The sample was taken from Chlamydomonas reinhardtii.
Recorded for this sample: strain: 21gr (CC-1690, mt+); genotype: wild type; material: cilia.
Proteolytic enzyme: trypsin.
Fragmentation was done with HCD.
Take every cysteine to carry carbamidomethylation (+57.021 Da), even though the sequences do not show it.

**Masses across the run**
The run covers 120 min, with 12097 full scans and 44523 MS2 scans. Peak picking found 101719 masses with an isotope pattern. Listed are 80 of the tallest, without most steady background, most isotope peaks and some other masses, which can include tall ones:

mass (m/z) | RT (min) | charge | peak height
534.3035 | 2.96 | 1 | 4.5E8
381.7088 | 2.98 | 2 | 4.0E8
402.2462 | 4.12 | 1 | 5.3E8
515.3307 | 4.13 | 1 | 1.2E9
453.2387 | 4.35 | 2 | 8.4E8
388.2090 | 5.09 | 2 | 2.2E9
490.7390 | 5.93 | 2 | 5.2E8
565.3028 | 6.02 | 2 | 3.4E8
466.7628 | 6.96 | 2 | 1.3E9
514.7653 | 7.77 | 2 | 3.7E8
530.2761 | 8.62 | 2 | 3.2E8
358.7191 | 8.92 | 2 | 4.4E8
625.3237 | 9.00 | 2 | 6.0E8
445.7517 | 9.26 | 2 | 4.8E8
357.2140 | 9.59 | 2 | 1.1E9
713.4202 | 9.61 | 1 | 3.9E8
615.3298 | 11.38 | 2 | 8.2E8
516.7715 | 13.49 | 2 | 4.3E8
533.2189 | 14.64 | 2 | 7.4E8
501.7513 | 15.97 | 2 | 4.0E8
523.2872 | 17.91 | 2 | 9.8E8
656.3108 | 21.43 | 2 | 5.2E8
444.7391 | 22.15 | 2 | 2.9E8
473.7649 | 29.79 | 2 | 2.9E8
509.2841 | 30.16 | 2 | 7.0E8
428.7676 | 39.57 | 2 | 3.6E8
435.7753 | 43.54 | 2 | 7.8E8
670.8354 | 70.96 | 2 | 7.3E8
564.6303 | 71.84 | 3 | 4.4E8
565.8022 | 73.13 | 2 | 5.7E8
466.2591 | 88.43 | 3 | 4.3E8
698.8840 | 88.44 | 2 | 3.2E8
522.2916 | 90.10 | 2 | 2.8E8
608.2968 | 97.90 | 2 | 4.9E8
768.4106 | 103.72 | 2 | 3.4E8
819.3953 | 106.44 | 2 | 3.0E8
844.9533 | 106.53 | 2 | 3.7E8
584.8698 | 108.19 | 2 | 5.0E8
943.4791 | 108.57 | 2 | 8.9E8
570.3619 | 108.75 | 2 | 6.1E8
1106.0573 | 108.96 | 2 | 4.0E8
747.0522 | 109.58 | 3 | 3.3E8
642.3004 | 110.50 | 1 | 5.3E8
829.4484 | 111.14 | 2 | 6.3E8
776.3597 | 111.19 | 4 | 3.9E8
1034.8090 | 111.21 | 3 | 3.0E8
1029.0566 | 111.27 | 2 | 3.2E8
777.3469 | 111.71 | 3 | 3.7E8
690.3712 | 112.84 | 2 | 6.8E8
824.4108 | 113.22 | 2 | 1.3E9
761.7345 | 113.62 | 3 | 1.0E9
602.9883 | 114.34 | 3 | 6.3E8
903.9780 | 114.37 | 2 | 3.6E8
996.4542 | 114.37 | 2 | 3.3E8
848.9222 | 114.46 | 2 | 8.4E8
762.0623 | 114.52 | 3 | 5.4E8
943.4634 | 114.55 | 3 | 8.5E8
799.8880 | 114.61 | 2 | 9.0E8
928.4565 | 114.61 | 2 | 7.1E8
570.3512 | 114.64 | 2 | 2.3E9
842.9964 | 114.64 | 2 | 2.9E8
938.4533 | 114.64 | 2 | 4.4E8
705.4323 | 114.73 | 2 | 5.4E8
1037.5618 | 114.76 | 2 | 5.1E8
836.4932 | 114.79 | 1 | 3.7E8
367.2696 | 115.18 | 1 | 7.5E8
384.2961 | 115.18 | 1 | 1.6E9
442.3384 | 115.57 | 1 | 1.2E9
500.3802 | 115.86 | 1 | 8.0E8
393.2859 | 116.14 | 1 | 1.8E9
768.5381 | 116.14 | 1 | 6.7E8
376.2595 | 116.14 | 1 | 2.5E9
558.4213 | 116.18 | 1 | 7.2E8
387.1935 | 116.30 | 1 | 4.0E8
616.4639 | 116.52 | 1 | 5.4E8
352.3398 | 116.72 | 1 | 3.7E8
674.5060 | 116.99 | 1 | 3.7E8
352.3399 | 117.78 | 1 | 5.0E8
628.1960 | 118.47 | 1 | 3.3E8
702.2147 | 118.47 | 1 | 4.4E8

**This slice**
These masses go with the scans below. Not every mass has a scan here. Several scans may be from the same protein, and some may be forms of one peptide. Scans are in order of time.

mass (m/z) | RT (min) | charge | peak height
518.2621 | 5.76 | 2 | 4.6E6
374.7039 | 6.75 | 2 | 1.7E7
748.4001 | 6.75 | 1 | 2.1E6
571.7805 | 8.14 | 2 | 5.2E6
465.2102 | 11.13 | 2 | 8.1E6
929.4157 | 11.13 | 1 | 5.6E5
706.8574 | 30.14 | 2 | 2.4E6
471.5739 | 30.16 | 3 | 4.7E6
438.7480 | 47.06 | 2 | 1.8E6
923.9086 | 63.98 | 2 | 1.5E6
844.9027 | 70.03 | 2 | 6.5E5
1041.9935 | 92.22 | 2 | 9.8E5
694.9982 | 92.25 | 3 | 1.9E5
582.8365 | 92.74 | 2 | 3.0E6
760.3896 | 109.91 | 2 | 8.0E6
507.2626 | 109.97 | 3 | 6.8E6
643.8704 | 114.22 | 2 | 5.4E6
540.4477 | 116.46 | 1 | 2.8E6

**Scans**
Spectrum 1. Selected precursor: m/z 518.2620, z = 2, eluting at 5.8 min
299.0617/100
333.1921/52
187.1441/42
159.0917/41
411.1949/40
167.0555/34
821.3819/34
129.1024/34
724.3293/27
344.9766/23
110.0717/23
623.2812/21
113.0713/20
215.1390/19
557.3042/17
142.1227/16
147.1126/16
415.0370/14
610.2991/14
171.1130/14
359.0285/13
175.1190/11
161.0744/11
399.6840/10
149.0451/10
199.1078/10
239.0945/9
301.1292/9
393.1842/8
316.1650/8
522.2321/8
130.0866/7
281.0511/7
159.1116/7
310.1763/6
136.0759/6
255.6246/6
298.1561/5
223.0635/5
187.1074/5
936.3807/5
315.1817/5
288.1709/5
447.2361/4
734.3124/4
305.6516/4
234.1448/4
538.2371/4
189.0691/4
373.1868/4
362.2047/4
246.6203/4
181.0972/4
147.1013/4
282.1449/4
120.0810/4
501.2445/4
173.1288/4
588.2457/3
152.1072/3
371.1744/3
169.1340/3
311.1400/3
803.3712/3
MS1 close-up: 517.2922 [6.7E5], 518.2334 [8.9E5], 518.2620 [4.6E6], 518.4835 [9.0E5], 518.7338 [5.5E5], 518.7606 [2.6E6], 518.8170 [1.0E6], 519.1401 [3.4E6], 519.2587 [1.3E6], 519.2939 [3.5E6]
Suggested sequence: ITPTTCQSK [confident]
Protein: AAA+ ATPase domain-containing protein (CHLRE_14g627576v5, A0A2K3CYE9)
Fragment annotation: 147.11 -> y1, 234.14 -> y2, 362.20 -> y3, 522.23 -> y4, 623.28 -> y5, 724.33 -> y6, 821.38 -> y7, 411.19 -> y7++, 215.14 -> b2, 129.10 -> y1-H2O, 130.09 -> y1-NH3, 803.37 -> y7-H2O, 187.14 -> a2, 588.25 -> int. PTTCQ

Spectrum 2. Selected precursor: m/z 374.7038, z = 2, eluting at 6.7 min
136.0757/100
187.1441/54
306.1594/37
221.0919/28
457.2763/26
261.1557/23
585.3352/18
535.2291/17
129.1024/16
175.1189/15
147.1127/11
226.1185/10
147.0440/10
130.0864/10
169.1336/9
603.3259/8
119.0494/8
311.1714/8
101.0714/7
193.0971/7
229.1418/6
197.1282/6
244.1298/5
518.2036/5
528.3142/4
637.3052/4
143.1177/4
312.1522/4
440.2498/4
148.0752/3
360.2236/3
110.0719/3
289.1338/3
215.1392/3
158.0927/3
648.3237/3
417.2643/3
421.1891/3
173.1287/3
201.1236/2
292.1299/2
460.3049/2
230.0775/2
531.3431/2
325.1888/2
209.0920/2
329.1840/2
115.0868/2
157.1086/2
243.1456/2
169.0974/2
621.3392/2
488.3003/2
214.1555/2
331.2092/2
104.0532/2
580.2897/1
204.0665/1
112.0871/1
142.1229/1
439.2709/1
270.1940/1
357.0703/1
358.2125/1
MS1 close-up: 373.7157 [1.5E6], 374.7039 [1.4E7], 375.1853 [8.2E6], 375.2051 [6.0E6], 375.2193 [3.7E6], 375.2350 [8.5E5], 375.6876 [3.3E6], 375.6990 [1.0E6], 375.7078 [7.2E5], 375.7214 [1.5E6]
Suggested sequence: YGAPVNK [confident]
Protein: AAA+ ATPase domain-containing protein (CHLRE_14g627576v5, A0A2K3CYE9)
Fragment annotation: 147.11 -> y1, 261.16 -> y2, 360.22 -> y3, 457.28 -> y4, 229.14 -> y4++, 528.31 -> y5, 585.34 -> y6, 221.09 -> b2, 292.13 -> b3, 129.10 -> y1-H2O, 130.09 -> y1-NH3, 243.15 -> y2-H2O, 244.13 -> y2-NH3, 440.25 -> y4-NH3, 193.10 -> a2, 169.10 -> int. AP, 169.13 -> int. PV-CO, 197.13 -> int. PV, 226.12 -> int. GAP, 311.17 -> int. PVN, 325.19 -> int. GAPV, 136.08 -> Y immonium

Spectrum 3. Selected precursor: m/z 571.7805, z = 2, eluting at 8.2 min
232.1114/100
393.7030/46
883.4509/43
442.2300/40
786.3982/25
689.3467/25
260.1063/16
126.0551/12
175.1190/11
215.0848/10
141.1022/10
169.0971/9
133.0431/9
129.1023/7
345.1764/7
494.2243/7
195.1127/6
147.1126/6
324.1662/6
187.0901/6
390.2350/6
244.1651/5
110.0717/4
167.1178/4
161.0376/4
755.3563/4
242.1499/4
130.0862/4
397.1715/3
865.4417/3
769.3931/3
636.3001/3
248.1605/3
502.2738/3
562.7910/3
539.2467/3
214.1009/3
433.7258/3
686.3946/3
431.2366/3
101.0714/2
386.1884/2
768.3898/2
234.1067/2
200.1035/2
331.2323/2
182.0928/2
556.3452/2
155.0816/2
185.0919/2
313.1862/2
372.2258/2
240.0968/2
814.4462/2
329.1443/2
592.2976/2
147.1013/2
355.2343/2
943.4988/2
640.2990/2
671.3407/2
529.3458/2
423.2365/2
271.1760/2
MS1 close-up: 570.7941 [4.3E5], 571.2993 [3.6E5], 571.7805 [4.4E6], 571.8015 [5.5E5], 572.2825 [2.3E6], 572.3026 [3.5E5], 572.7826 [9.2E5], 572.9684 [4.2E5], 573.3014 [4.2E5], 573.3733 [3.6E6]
Suggested sequence: CVPPPSDAATK [confident]
Protein: AAA+ ATPase domain-containing protein (CHLRE_14g627576v5, A0A2K3CYE9)
Fragment annotation: 147.11 -> y1, 248.16 -> y2, 390.24 -> y4, 592.30 -> y6, 689.35 -> y7, 345.18 -> y7++, 786.40 -> y8, 393.70 -> y8++, 883.45 -> y9, 442.23 -> y9++, 260.11 -> b2, 129.10 -> y1-H2O, 130.09 -> y1-NH3, 372.23 -> y4-H2O, 671.34 -> y7-H2O, 768.39 -> y8-H2O, 865.44 -> y9-H2O, 133.04 -> a1, 232.11 -> a2, 167.12 -> int. PP-CO, 185.09 -> int. PS, 195.11 -> int. PP, 397.17 -> int. PPSD, 494.22 -> int. PPPSD, 539.25 -> int. PPSDAA

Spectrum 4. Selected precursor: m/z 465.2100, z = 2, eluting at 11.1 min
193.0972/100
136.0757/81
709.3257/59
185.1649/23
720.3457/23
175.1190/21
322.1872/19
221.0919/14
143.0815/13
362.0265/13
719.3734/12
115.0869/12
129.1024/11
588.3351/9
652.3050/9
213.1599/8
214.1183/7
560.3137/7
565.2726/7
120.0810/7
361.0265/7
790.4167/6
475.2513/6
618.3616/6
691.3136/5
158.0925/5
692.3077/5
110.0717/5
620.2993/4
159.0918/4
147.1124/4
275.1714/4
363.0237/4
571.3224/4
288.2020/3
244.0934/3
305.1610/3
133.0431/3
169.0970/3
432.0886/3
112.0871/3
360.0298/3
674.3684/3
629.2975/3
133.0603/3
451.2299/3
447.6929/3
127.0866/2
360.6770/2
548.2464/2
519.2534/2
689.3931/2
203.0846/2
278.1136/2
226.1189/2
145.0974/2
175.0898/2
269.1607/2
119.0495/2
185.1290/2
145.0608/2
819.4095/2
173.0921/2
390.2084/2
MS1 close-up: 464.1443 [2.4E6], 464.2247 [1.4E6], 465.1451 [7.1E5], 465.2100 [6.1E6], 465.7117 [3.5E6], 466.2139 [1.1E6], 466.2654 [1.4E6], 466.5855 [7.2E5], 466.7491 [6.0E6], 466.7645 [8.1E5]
Suggested sequence: GYGSNEFR [confident]
Protein: AAA+ ATPase domain-containing protein (CHLRE_14g627576v5, A0A2K3CYE9)
Fragment annotation: 175.12 -> y1, 322.19 -> y2, 451.23 -> y3, 565.27 -> y4, 652.31 -> y5, 709.33 -> y6, 221.09 -> b2, 278.11 -> b3, 158.09 -> y1-NH3, 305.16 -> y2-NH3, 548.25 -> y4-NH3, 691.31 -> y6-H2O, 193.10 -> a2, 145.06 -> int. GS, 244.09 -> int. NE, 112.09 -> R-NH3 immonium, 120.08 -> F immonium, 136.08 -> Y immonium

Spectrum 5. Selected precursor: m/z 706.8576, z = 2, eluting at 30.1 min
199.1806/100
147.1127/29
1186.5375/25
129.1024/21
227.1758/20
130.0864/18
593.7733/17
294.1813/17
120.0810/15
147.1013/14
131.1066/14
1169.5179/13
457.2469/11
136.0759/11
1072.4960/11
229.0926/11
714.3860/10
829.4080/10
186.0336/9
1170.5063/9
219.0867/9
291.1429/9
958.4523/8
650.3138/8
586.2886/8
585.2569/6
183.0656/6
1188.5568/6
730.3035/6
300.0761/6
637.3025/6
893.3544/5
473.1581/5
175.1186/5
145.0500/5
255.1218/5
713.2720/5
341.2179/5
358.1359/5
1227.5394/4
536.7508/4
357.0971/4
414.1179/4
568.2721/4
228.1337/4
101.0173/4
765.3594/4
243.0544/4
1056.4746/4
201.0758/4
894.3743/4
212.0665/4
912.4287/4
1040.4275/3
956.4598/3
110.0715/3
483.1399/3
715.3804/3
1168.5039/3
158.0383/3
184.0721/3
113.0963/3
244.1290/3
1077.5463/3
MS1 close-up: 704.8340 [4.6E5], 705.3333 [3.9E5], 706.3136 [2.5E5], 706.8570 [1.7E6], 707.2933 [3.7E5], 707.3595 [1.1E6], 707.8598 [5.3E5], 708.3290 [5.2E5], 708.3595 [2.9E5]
Suggested sequence: LINNEDKEYFK [confident]
Protein: AAA+ ATPase domain-containing protein (CHLRE_14g627576v5, A0A2K3CYE9)
Fragment annotation: 147.11 -> y1, 294.18 -> y2, 457.25 -> y3, 586.29 -> y4, 714.39 -> y5, 829.41 -> y6, 958.45 -> y7, 1072.50 -> y8, 536.75 -> y8++, 1186.54 -> y9, 593.77 -> y9++, 650.31 -> y10++, 227.18 -> b2, 341.22 -> b3, 956.46 -> b8, 129.10 -> y1-H2O, 130.09 -> y1-NH3, 568.27 -> y4-H2O, 1169.52 -> y9-NH3, 585.26 -> y9-NH3++, 199.18 -> a2, 228.13 -> int. IN, 229.09 -> int. NN, 244.13 -> int. DK, 358.14 -> int. NNE, 120.08 -> F immonium, 136.08 -> Y immonium

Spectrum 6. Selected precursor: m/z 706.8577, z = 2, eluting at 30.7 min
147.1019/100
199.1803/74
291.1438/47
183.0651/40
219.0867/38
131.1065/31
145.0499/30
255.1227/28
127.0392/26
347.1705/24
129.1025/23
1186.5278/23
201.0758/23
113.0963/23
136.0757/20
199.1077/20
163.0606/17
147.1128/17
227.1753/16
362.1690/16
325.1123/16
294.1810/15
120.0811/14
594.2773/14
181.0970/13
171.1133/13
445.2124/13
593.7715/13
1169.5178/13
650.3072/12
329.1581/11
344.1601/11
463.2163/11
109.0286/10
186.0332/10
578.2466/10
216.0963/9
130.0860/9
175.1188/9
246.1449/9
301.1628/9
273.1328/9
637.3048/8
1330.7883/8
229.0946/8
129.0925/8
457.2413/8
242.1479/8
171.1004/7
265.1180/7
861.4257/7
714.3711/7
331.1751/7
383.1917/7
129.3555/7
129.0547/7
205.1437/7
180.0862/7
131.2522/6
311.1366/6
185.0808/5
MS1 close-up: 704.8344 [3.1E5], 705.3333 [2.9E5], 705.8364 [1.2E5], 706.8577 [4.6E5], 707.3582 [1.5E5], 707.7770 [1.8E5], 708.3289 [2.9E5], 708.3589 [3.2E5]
Same precursor as scan 5. Recurring here: that scan's b2, y1, y2, y3, y5, y9, y9++ and y10++.
Suggested sequence: LINNEDKEYFK [confident]
Protein: AAA+ ATPase domain-containing protein (CHLRE_14g627576v5, A0A2K3CYE9)
Fragment annotation: 147.11 -> y1, 294.18 -> y2, 457.24 -> y3, 714.37 -> y5, 1186.53 -> y9, 593.77 -> y9++, 650.31 -> y10++, 227.18 -> b2, 129.10 -> y1-H2O, 130.09 -> y1-NH3, 1169.52 -> y9-NH3, 199.18 -> a2, 120.08 -> F immonium, 136.08 -> Y immonium, 594.28 -> y9++ isotope

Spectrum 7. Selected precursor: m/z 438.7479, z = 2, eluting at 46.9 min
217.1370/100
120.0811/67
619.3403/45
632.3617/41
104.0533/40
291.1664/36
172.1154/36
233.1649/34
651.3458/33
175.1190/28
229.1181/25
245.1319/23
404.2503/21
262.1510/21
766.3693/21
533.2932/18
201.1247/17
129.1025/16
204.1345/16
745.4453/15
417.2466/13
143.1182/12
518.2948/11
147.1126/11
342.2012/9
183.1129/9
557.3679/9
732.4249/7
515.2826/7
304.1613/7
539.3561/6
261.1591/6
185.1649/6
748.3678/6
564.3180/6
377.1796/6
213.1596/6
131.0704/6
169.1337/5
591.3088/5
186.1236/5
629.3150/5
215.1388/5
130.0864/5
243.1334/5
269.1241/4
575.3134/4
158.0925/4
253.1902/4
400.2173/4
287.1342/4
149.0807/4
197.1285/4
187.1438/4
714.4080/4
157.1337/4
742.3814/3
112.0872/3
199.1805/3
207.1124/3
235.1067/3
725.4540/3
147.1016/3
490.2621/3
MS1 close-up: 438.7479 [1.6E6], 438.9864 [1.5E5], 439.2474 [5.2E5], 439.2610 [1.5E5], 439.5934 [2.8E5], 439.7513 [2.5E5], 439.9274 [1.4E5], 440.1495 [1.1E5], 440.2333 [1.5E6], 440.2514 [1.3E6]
Suggested sequence: MLVELSGK [confident]
Protein: AAA+ ATPase domain-containing protein (CHLRE_14g627576v5, A0A2K3CYE9)
Fragment annotation: 147.11 -> y1, 204.13 -> y2, 291.17 -> y3, 404.25 -> y4, 533.29 -> y5, 632.36 -> y6, 745.45 -> y7, 245.13 -> b2, 129.10 -> y1-H2O, 130.09 -> y1-NH3, 186.12 -> y2-H2O, 515.28 -> y5-H2O, 217.14 -> a2, 342.20 -> int. LVE, 104.05 -> M immonium

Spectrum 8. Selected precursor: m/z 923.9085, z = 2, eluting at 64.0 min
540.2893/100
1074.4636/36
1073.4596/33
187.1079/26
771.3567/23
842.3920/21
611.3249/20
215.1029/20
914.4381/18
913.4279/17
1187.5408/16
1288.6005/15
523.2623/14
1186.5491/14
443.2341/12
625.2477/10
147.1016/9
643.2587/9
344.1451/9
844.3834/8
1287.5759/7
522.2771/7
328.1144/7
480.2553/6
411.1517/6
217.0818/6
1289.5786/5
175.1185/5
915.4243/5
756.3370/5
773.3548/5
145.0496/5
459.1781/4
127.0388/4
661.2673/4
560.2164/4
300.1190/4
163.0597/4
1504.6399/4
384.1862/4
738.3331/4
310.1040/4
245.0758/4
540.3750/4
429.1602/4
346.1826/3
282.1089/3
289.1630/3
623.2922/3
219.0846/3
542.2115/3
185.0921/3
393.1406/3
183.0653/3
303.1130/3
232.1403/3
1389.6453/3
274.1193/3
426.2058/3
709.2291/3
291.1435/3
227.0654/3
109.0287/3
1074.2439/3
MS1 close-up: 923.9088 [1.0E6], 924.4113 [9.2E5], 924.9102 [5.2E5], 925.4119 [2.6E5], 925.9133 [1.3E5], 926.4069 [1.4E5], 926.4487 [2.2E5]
Suggested sequence: DVEDTTLCAACAPPGGGR [confident]
Protein: AAA+ ATPase domain-containing protein (CHLRE_14g627576v5, A0A2K3CYE9)
Fragment annotation: 175.12 -> y1, 232.14 -> y2, 289.16 -> y3, 346.18 -> y4, 443.23 -> y5, 540.29 -> y6, 611.32 -> y7, 771.36 -> y8, 842.39 -> y9, 913.43 -> y10, 1073.46 -> y11, 1186.55 -> y12, 215.10 -> b2, 344.15 -> b3, 560.22 -> b5, 661.27 -> b6, 426.21 -> y5-NH3, 523.26 -> y6-NH3, 542.21 -> b5-H2O, 643.26 -> b6-H2O, 756.34 -> b7-H2O, 187.11 -> a2, 217.08 -> int. DT, 227.07 -> int. ED-H2O, 245.08 -> int. ED, 274.12 -> int. LC, 303.11 -> int. CAA, 914.44 -> y10 isotope, 1074.46 -> y11 isotope

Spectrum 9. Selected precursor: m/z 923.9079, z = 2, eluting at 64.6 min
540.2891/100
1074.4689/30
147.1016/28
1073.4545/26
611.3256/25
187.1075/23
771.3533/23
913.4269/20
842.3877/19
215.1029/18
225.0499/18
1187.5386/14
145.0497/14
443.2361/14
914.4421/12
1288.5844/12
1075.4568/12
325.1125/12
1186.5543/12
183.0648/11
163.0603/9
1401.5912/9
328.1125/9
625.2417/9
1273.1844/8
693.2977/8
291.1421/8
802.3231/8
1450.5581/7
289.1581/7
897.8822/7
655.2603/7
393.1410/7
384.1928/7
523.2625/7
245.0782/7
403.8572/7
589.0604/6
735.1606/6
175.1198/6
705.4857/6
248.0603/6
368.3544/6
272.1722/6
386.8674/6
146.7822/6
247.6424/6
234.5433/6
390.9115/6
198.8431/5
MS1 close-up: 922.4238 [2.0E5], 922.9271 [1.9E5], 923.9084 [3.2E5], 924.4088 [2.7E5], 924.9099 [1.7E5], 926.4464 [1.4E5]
The same precursor as scan 8. The peaks in common include that scan's y5, y6, y7, y8, y9, y10, y11 and y12.
Suggested sequence: DVEDTTLCAACAPPGGGR [confident]
Protein: AAA+ ATPase domain-containing protein (CHLRE_14g627576v5, A0A2K3CYE9)
Fragment annotation: 175.12 -> y1, 289.16 -> y3, 443.24 -> y5, 540.29 -> y6, 611.33 -> y7, 771.35 -> y8, 842.39 -> y9, 913.43 -> y10, 1073.45 -> y11, 1186.55 -> y12, 215.10 -> b2, 523.26 -> y6-NH3, 187.11 -> a2, 245.08 -> int. ED

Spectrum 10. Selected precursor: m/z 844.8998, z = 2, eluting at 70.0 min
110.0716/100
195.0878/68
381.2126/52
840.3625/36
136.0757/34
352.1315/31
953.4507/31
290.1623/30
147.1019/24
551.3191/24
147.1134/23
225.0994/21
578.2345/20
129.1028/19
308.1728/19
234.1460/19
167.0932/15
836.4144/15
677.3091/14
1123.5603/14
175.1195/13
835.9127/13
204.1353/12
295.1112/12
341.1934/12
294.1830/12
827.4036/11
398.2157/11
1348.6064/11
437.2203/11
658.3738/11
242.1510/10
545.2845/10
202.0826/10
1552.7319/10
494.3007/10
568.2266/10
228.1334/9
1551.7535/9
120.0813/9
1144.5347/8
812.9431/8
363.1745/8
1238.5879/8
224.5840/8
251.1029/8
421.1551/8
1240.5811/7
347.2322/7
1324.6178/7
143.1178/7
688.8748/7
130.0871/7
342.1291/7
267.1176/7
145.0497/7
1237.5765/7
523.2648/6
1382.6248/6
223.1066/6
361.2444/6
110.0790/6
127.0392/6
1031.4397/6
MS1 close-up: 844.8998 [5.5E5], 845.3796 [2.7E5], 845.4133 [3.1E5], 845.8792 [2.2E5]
Suggested sequence: HGLGSASYEELFGHGK [fairly confident]
Protein: AAA+ ATPase domain-containing protein (CHLRE_14g627576v5, A0A2K3CYE9)
Fragment annotation: 147.11 -> y1, 204.14 -> y2, 341.19 -> y3, 398.22 -> y4, 545.28 -> y5, 658.37 -> y6, 1237.58 -> y11, 1324.62 -> y12, 1551.75 -> y15, 195.09 -> b2, 308.17 -> b3, 523.26 -> b6, 1031.44 -> b10, 1144.53 -> b11, 1348.61 -> b13, 129.10 -> y1-H2O, 130.09 -> y1-NH3, 290.16 -> b3-H2O, 167.09 -> a2, 835.91 -> parent-H2O++, 223.11 -> int. SY-CO, 228.13 -> int. GLG, 251.10 -> int. SY, 110.07 -> H immonium, 120.08 -> F immonium, 136.08 -> Y immonium, 836.41 -> parent-H2O++ isotope, 1238.59 -> y11 isotope

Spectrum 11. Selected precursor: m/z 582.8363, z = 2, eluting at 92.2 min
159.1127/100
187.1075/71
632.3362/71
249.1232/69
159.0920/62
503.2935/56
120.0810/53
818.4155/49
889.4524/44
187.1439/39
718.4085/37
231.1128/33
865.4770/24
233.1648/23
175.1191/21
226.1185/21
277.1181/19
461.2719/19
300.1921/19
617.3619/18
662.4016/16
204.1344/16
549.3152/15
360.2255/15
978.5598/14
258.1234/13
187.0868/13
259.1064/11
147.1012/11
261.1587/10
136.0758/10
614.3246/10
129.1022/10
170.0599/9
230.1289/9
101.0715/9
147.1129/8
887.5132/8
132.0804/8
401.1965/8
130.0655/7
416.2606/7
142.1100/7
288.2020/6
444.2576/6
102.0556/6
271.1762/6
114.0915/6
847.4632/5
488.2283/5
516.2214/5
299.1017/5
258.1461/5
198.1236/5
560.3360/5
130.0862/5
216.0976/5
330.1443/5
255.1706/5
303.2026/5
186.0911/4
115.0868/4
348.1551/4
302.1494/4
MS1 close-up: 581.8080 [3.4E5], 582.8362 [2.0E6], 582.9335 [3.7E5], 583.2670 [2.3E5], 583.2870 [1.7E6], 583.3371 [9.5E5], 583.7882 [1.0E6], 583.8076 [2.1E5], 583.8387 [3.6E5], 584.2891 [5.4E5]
Suggested sequence: SVLFTGVTGVGK [confident]
Protein: AAA+ ATPase domain-containing protein (CHLRE_14g627576v5, A0A2K3CYE9)
Fragment annotation: 147.11 -> y1, 204.13 -> y2, 303.20 -> y3, 360.23 -> y4, 461.27 -> y5, 560.34 -> y6, 617.36 -> y7, 718.41 -> y8, 865.48 -> y9, 978.56 -> y10, 187.11 -> b2, 300.19 -> b3, 129.10 -> y1-H2O, 130.09 -> y1-NH3, 847.46 -> y9-H2O, 159.11 -> a2, 258.15 -> int. TGV, 120.08 -> F immonium
Another precursor seems to contribute: EFAWESQLR, charge 2, m/z 583.29; its peaks: 175.12 -> y1, 277.12 -> b2, 288.20 -> y2, 348.16 -> b3, 416.26 -> y3, 503.29 -> y4, 632.34 -> y5, 818.42 -> y6, 889.45 -> y7

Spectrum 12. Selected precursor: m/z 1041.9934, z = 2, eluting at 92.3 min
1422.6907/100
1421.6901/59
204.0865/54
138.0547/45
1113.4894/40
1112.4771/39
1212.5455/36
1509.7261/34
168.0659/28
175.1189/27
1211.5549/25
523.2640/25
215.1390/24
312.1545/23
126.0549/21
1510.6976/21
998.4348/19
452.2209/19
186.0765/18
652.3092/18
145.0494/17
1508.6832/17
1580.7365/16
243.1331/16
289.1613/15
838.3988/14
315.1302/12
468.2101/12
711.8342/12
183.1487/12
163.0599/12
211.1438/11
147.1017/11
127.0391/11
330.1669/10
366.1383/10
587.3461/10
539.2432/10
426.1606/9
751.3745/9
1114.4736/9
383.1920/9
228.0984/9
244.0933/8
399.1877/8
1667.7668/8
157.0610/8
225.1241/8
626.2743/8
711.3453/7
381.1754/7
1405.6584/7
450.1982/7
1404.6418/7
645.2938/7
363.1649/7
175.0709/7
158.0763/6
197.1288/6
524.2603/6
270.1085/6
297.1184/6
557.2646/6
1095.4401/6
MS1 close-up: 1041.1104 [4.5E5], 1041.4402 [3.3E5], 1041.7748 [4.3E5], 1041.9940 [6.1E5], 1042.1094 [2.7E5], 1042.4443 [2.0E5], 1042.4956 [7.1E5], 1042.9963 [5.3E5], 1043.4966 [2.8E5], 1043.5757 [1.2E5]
Suggested sequence: ELSSSASPIVNCSVEAYNR [confident]
Protein: AAA+ ATPase domain-containing protein (CHLRE_14g627576v5, A0A2K3CYE9)
Fragment annotation: 175.12 -> y1, 289.16 -> y2, 452.22 -> y3, 523.26 -> y4, 652.31 -> y5, 751.37 -> y6, 838.40 -> y7, 998.43 -> y8, 1112.48 -> y9, 1211.55 -> y10, 1421.69 -> y12, 711.35 -> y12++, 243.13 -> b2, 330.17 -> b3, 1095.44 -> y9-NH3, 1404.64 -> y12-NH3, 225.12 -> b2-H2O, 312.15 -> b3-H2O, 399.19 -> b4-H2O, 557.26 -> b6-H2O, 215.14 -> a2, 1113.49 -> y9 isotope, 1422.69 -> y12 isotope

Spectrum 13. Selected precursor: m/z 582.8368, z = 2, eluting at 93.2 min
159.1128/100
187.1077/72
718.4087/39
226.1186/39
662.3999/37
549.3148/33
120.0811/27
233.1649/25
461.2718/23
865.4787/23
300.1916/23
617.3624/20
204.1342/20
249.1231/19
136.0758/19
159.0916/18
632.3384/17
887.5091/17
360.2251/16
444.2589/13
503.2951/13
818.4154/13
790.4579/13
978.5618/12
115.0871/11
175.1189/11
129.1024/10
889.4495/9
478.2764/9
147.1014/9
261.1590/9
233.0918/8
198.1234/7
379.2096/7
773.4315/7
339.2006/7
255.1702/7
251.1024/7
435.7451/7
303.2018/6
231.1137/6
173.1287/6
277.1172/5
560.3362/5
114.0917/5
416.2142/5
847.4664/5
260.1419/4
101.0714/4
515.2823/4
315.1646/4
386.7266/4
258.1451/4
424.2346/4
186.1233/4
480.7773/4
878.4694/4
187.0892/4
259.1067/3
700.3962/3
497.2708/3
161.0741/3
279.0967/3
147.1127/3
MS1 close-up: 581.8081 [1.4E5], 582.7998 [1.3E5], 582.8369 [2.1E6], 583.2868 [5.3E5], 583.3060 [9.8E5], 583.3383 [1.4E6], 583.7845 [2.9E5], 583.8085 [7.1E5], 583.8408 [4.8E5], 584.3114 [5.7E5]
Same precursor as scan 11. Shared peaks include scan 11's y3, y4, y5, y6, y7, y8, y9 and y10.
Suggested sequence: SVLFTGVTGVGK [confident]
Protein: AAA+ ATPase domain-containing protein (CHLRE_14g627576v5, A0A2K3CYE9)
Fragment annotation: 147.11 -> y1, 204.13 -> y2, 303.20 -> y3, 360.23 -> y4, 461.27 -> y5, 560.34 -> y6, 617.36 -> y7, 718.41 -> y8, 865.48 -> y9, 978.56 -> y10, 187.11 -> b2, 300.19 -> b3, 129.10 -> y1-H2O, 186.12 -> y2-H2O, 700.40 -> y8-H2O, 847.47 -> y9-H2O, 424.23 -> y9-H2O++, 480.78 -> y10-H2O++, 159.11 -> a2, 231.11 -> int. FT-H2O, 233.16 -> int. LF-CO, 249.12 -> int. FT, 258.15 -> int. TGV, 261.16 -> int. LF, 315.16 -> int. GVTG, 120.08 -> F immonium
Another precursor seems to contribute: YDPQIAVFGR, charge 2, m/z 583.30; its peaks: 175.12 -> y1, 279.10 -> b2, 379.21 -> y3, 478.28 -> y4, 549.31 -> y5, 662.40 -> y6, 790.46 -> y7, 887.51 -> y8

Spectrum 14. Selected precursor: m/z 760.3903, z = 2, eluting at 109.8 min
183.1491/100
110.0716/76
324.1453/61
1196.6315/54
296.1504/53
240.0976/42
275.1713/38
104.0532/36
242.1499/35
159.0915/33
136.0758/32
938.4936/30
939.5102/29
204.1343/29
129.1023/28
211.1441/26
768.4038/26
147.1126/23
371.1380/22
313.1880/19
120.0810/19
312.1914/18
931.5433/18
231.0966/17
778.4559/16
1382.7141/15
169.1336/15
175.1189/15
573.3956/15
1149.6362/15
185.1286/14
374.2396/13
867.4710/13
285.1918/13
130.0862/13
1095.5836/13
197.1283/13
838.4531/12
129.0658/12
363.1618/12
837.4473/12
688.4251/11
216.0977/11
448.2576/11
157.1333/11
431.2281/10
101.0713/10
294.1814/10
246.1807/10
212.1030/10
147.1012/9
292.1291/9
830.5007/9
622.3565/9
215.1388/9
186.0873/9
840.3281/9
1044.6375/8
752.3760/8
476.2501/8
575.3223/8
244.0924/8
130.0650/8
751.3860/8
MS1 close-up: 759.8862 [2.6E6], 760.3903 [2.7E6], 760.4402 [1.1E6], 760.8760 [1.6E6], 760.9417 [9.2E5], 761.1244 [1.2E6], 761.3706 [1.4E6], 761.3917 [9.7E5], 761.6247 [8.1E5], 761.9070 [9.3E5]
Suggested sequence: HWTEVVPVFSYR [confident]
Protein: AAA+ ATPase domain-containing protein (CHLRE_14g627576v5, A0A2K3CYE9)
Fragment annotation: 175.12 -> y1, 768.40 -> y6, 867.47 -> y7, 1196.63 -> y10, 1382.71 -> y11, 324.15 -> b2, 752.38 -> b6, 296.15 -> a2, 751.39 -> parent-H2O++, 431.23 -> int. PVFS, 110.07 -> H immonium, 120.08 -> F immonium, 136.08 -> Y immonium, 159.09 -> W immonium

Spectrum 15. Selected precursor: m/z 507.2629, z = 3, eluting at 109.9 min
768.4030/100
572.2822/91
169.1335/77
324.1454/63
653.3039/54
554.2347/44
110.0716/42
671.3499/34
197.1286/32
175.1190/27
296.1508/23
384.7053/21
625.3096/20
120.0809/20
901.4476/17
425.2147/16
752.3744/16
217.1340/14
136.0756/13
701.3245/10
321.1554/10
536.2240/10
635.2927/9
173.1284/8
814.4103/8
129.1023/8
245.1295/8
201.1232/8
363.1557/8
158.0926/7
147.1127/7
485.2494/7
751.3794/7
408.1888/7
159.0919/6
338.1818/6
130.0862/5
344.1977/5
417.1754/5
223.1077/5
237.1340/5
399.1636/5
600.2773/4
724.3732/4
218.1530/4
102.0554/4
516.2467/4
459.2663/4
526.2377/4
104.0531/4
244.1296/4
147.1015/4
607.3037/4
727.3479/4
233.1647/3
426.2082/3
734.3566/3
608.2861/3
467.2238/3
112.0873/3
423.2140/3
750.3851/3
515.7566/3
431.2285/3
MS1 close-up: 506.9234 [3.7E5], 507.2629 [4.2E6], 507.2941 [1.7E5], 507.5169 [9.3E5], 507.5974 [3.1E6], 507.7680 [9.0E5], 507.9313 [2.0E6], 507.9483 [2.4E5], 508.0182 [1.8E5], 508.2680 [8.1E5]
Same neutral mass as scan 14, in a different charge state and at about the same time. Shared peaks include that scan's b2, b6, y1 and y6.
Suggested sequence: HWTEVVPVFSYR [confident]
Protein: AAA+ ATPase domain-containing protein (CHLRE_14g627576v5, A0A2K3CYE9)
Fragment annotation: 175.12 -> y1, 338.18 -> y2, 425.21 -> y3, 572.28 -> y4, 671.35 -> y5, 768.40 -> y6, 384.71 -> y6++, 324.15 -> b2, 554.23 -> b4, 653.30 -> b5, 752.37 -> b6, 158.09 -> y1-NH3, 321.16 -> y2-NH3, 408.19 -> y3-NH3, 751.38 -> y6-NH3, 536.22 -> b4-H2O, 635.29 -> b5-H2O, 734.36 -> b6-H2O, 296.15 -> a2, 526.24 -> a4, 625.31 -> a5, 724.37 -> a6, 169.13 -> int. VP-CO, 197.13 -> int. VP, 344.20 -> int. PVF, 399.16 -> int. WTE-H2O, 417.18 -> int. WTE, 431.23 -> int. PVFS, 516.25 -> int. WTEV, 102.06 -> E immonium, 110.07 -> H immonium, 112.09 -> R-NH3 immonium, 120.08 -> F immonium, 136.08 -> Y immonium, 159.09 -> W immonium

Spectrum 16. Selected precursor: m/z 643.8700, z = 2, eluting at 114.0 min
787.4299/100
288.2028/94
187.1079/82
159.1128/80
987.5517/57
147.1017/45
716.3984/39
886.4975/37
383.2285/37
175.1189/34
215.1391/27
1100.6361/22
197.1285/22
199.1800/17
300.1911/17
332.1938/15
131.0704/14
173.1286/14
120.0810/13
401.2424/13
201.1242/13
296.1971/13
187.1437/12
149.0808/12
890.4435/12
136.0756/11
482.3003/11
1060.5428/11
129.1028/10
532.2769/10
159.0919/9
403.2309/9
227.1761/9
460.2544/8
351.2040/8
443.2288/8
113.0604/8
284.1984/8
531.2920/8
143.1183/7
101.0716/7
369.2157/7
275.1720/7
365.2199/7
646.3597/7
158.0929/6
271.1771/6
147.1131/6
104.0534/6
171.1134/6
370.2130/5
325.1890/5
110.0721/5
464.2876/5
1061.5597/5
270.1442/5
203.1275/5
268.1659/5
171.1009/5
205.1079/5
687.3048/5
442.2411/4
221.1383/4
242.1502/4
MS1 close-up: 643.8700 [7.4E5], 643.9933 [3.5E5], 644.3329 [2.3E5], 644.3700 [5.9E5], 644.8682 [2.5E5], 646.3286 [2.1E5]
Suggested sequence: SVITVAALEDLR [confident]
Protein: AAA+ ATPase domain-containing protein (CHLRE_14g627576v5, A0A2K3CYE9)
Fragment annotation: 175.12 -> y1, 288.20 -> y2, 403.23 -> y3, 532.28 -> y4, 716.40 -> y6, 787.43 -> y7, 886.50 -> y8, 987.55 -> y9, 1100.64 -> y10, 187.11 -> b2, 300.19 -> b3, 401.24 -> b4, 158.09 -> y1-NH3, 271.18 -> y2-NH3, 383.23 -> b4-H2O, 482.30 -> b5-H2O, 159.11 -> a2, 143.12 -> int. VA-CO, 171.11 -> int. VA, 173.13 -> int. TV-CO, 187.14 -> int. IT-CO, 197.13 -> int. IT-H2O, 201.12 -> int. TV, 215.14 -> int. IT, 242.15 -> int. VAA

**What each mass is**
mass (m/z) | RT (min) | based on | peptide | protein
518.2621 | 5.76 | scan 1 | ITPTTCQSK | AAA+ ATPase domain-containing protein (A0A2K3CYE9)
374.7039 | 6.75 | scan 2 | YGAPVNK | AAA+ ATPase domain-containing protein (A0A2K3CYE9)
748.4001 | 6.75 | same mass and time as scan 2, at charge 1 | YGAPVNK | AAA+ ATPase domain-containing protein (A0A2K3CYE9)
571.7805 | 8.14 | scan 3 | CVPPPSDAATK | AAA+ ATPase domain-containing protein (A0A2K3CYE9)
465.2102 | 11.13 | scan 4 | GYGSNEFR | AAA+ ATPase domain-containing protein (A0A2K3CYE9)
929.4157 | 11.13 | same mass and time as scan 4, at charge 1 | GYGSNEFR | AAA+ ATPase domain-containing protein (A0A2K3CYE9)
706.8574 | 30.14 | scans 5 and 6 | LINNEDKEYFK | AAA+ ATPase domain-containing protein (A0A2K3CYE9)
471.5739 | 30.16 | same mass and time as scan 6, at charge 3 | LINNEDKEYFK | AAA+ ATPase domain-containing protein (A0A2K3CYE9)
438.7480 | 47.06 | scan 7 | MLVELSGK | AAA+ ATPase domain-containing protein (A0A2K3CYE9)
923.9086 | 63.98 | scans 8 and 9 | DVEDTTLCAACAPPGGGR | AAA+ ATPase domain-containing protein (A0A2K3CYE9)
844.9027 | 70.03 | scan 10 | HGLGSASYEELFGHGK | AAA+ ATPase domain-containing protein (A0A2K3CYE9)
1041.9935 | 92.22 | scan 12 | ELSSSASPIVNCSVEAYNR | AAA+ ATPase domain-containing protein (A0A2K3CYE9)
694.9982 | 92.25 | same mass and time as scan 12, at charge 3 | ELSSSASPIVNCSVEAYNR | AAA+ ATPase domain-containing protein (A0A2K3CYE9)
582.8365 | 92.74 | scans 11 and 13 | SVLFTGVTGVGK | AAA+ ATPase domain-containing protein (A0A2K3CYE9)
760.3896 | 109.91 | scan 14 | HWTEVVPVFSYR | AAA+ ATPase domain-containing protein (A0A2K3CYE9)
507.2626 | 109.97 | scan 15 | HWTEVVPVFSYR | AAA+ ATPase domain-containing protein (A0A2K3CYE9)
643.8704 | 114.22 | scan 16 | SVITVAALEDLR | AAA+ ATPase domain-containing protein (A0A2K3CYE9)
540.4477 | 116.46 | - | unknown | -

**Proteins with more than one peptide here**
- Scans 1, 2, 3, 4, 5, 6, 7, 8, 9, 10, 11, 12, 13, 14, 15 and 16: 12 peptides of AAA+ ATPase domain-containing protein (CHLRE_14g627576v5, A0A2K3CYE9). These scans cover residues 2097-2108, 2139-2162, 2199-2205, 2250-2267, 2282-2292, 2309-2327, 2358-2366, 2385-2395, 2397-2420 and 2527-2534 of its 4191 residues.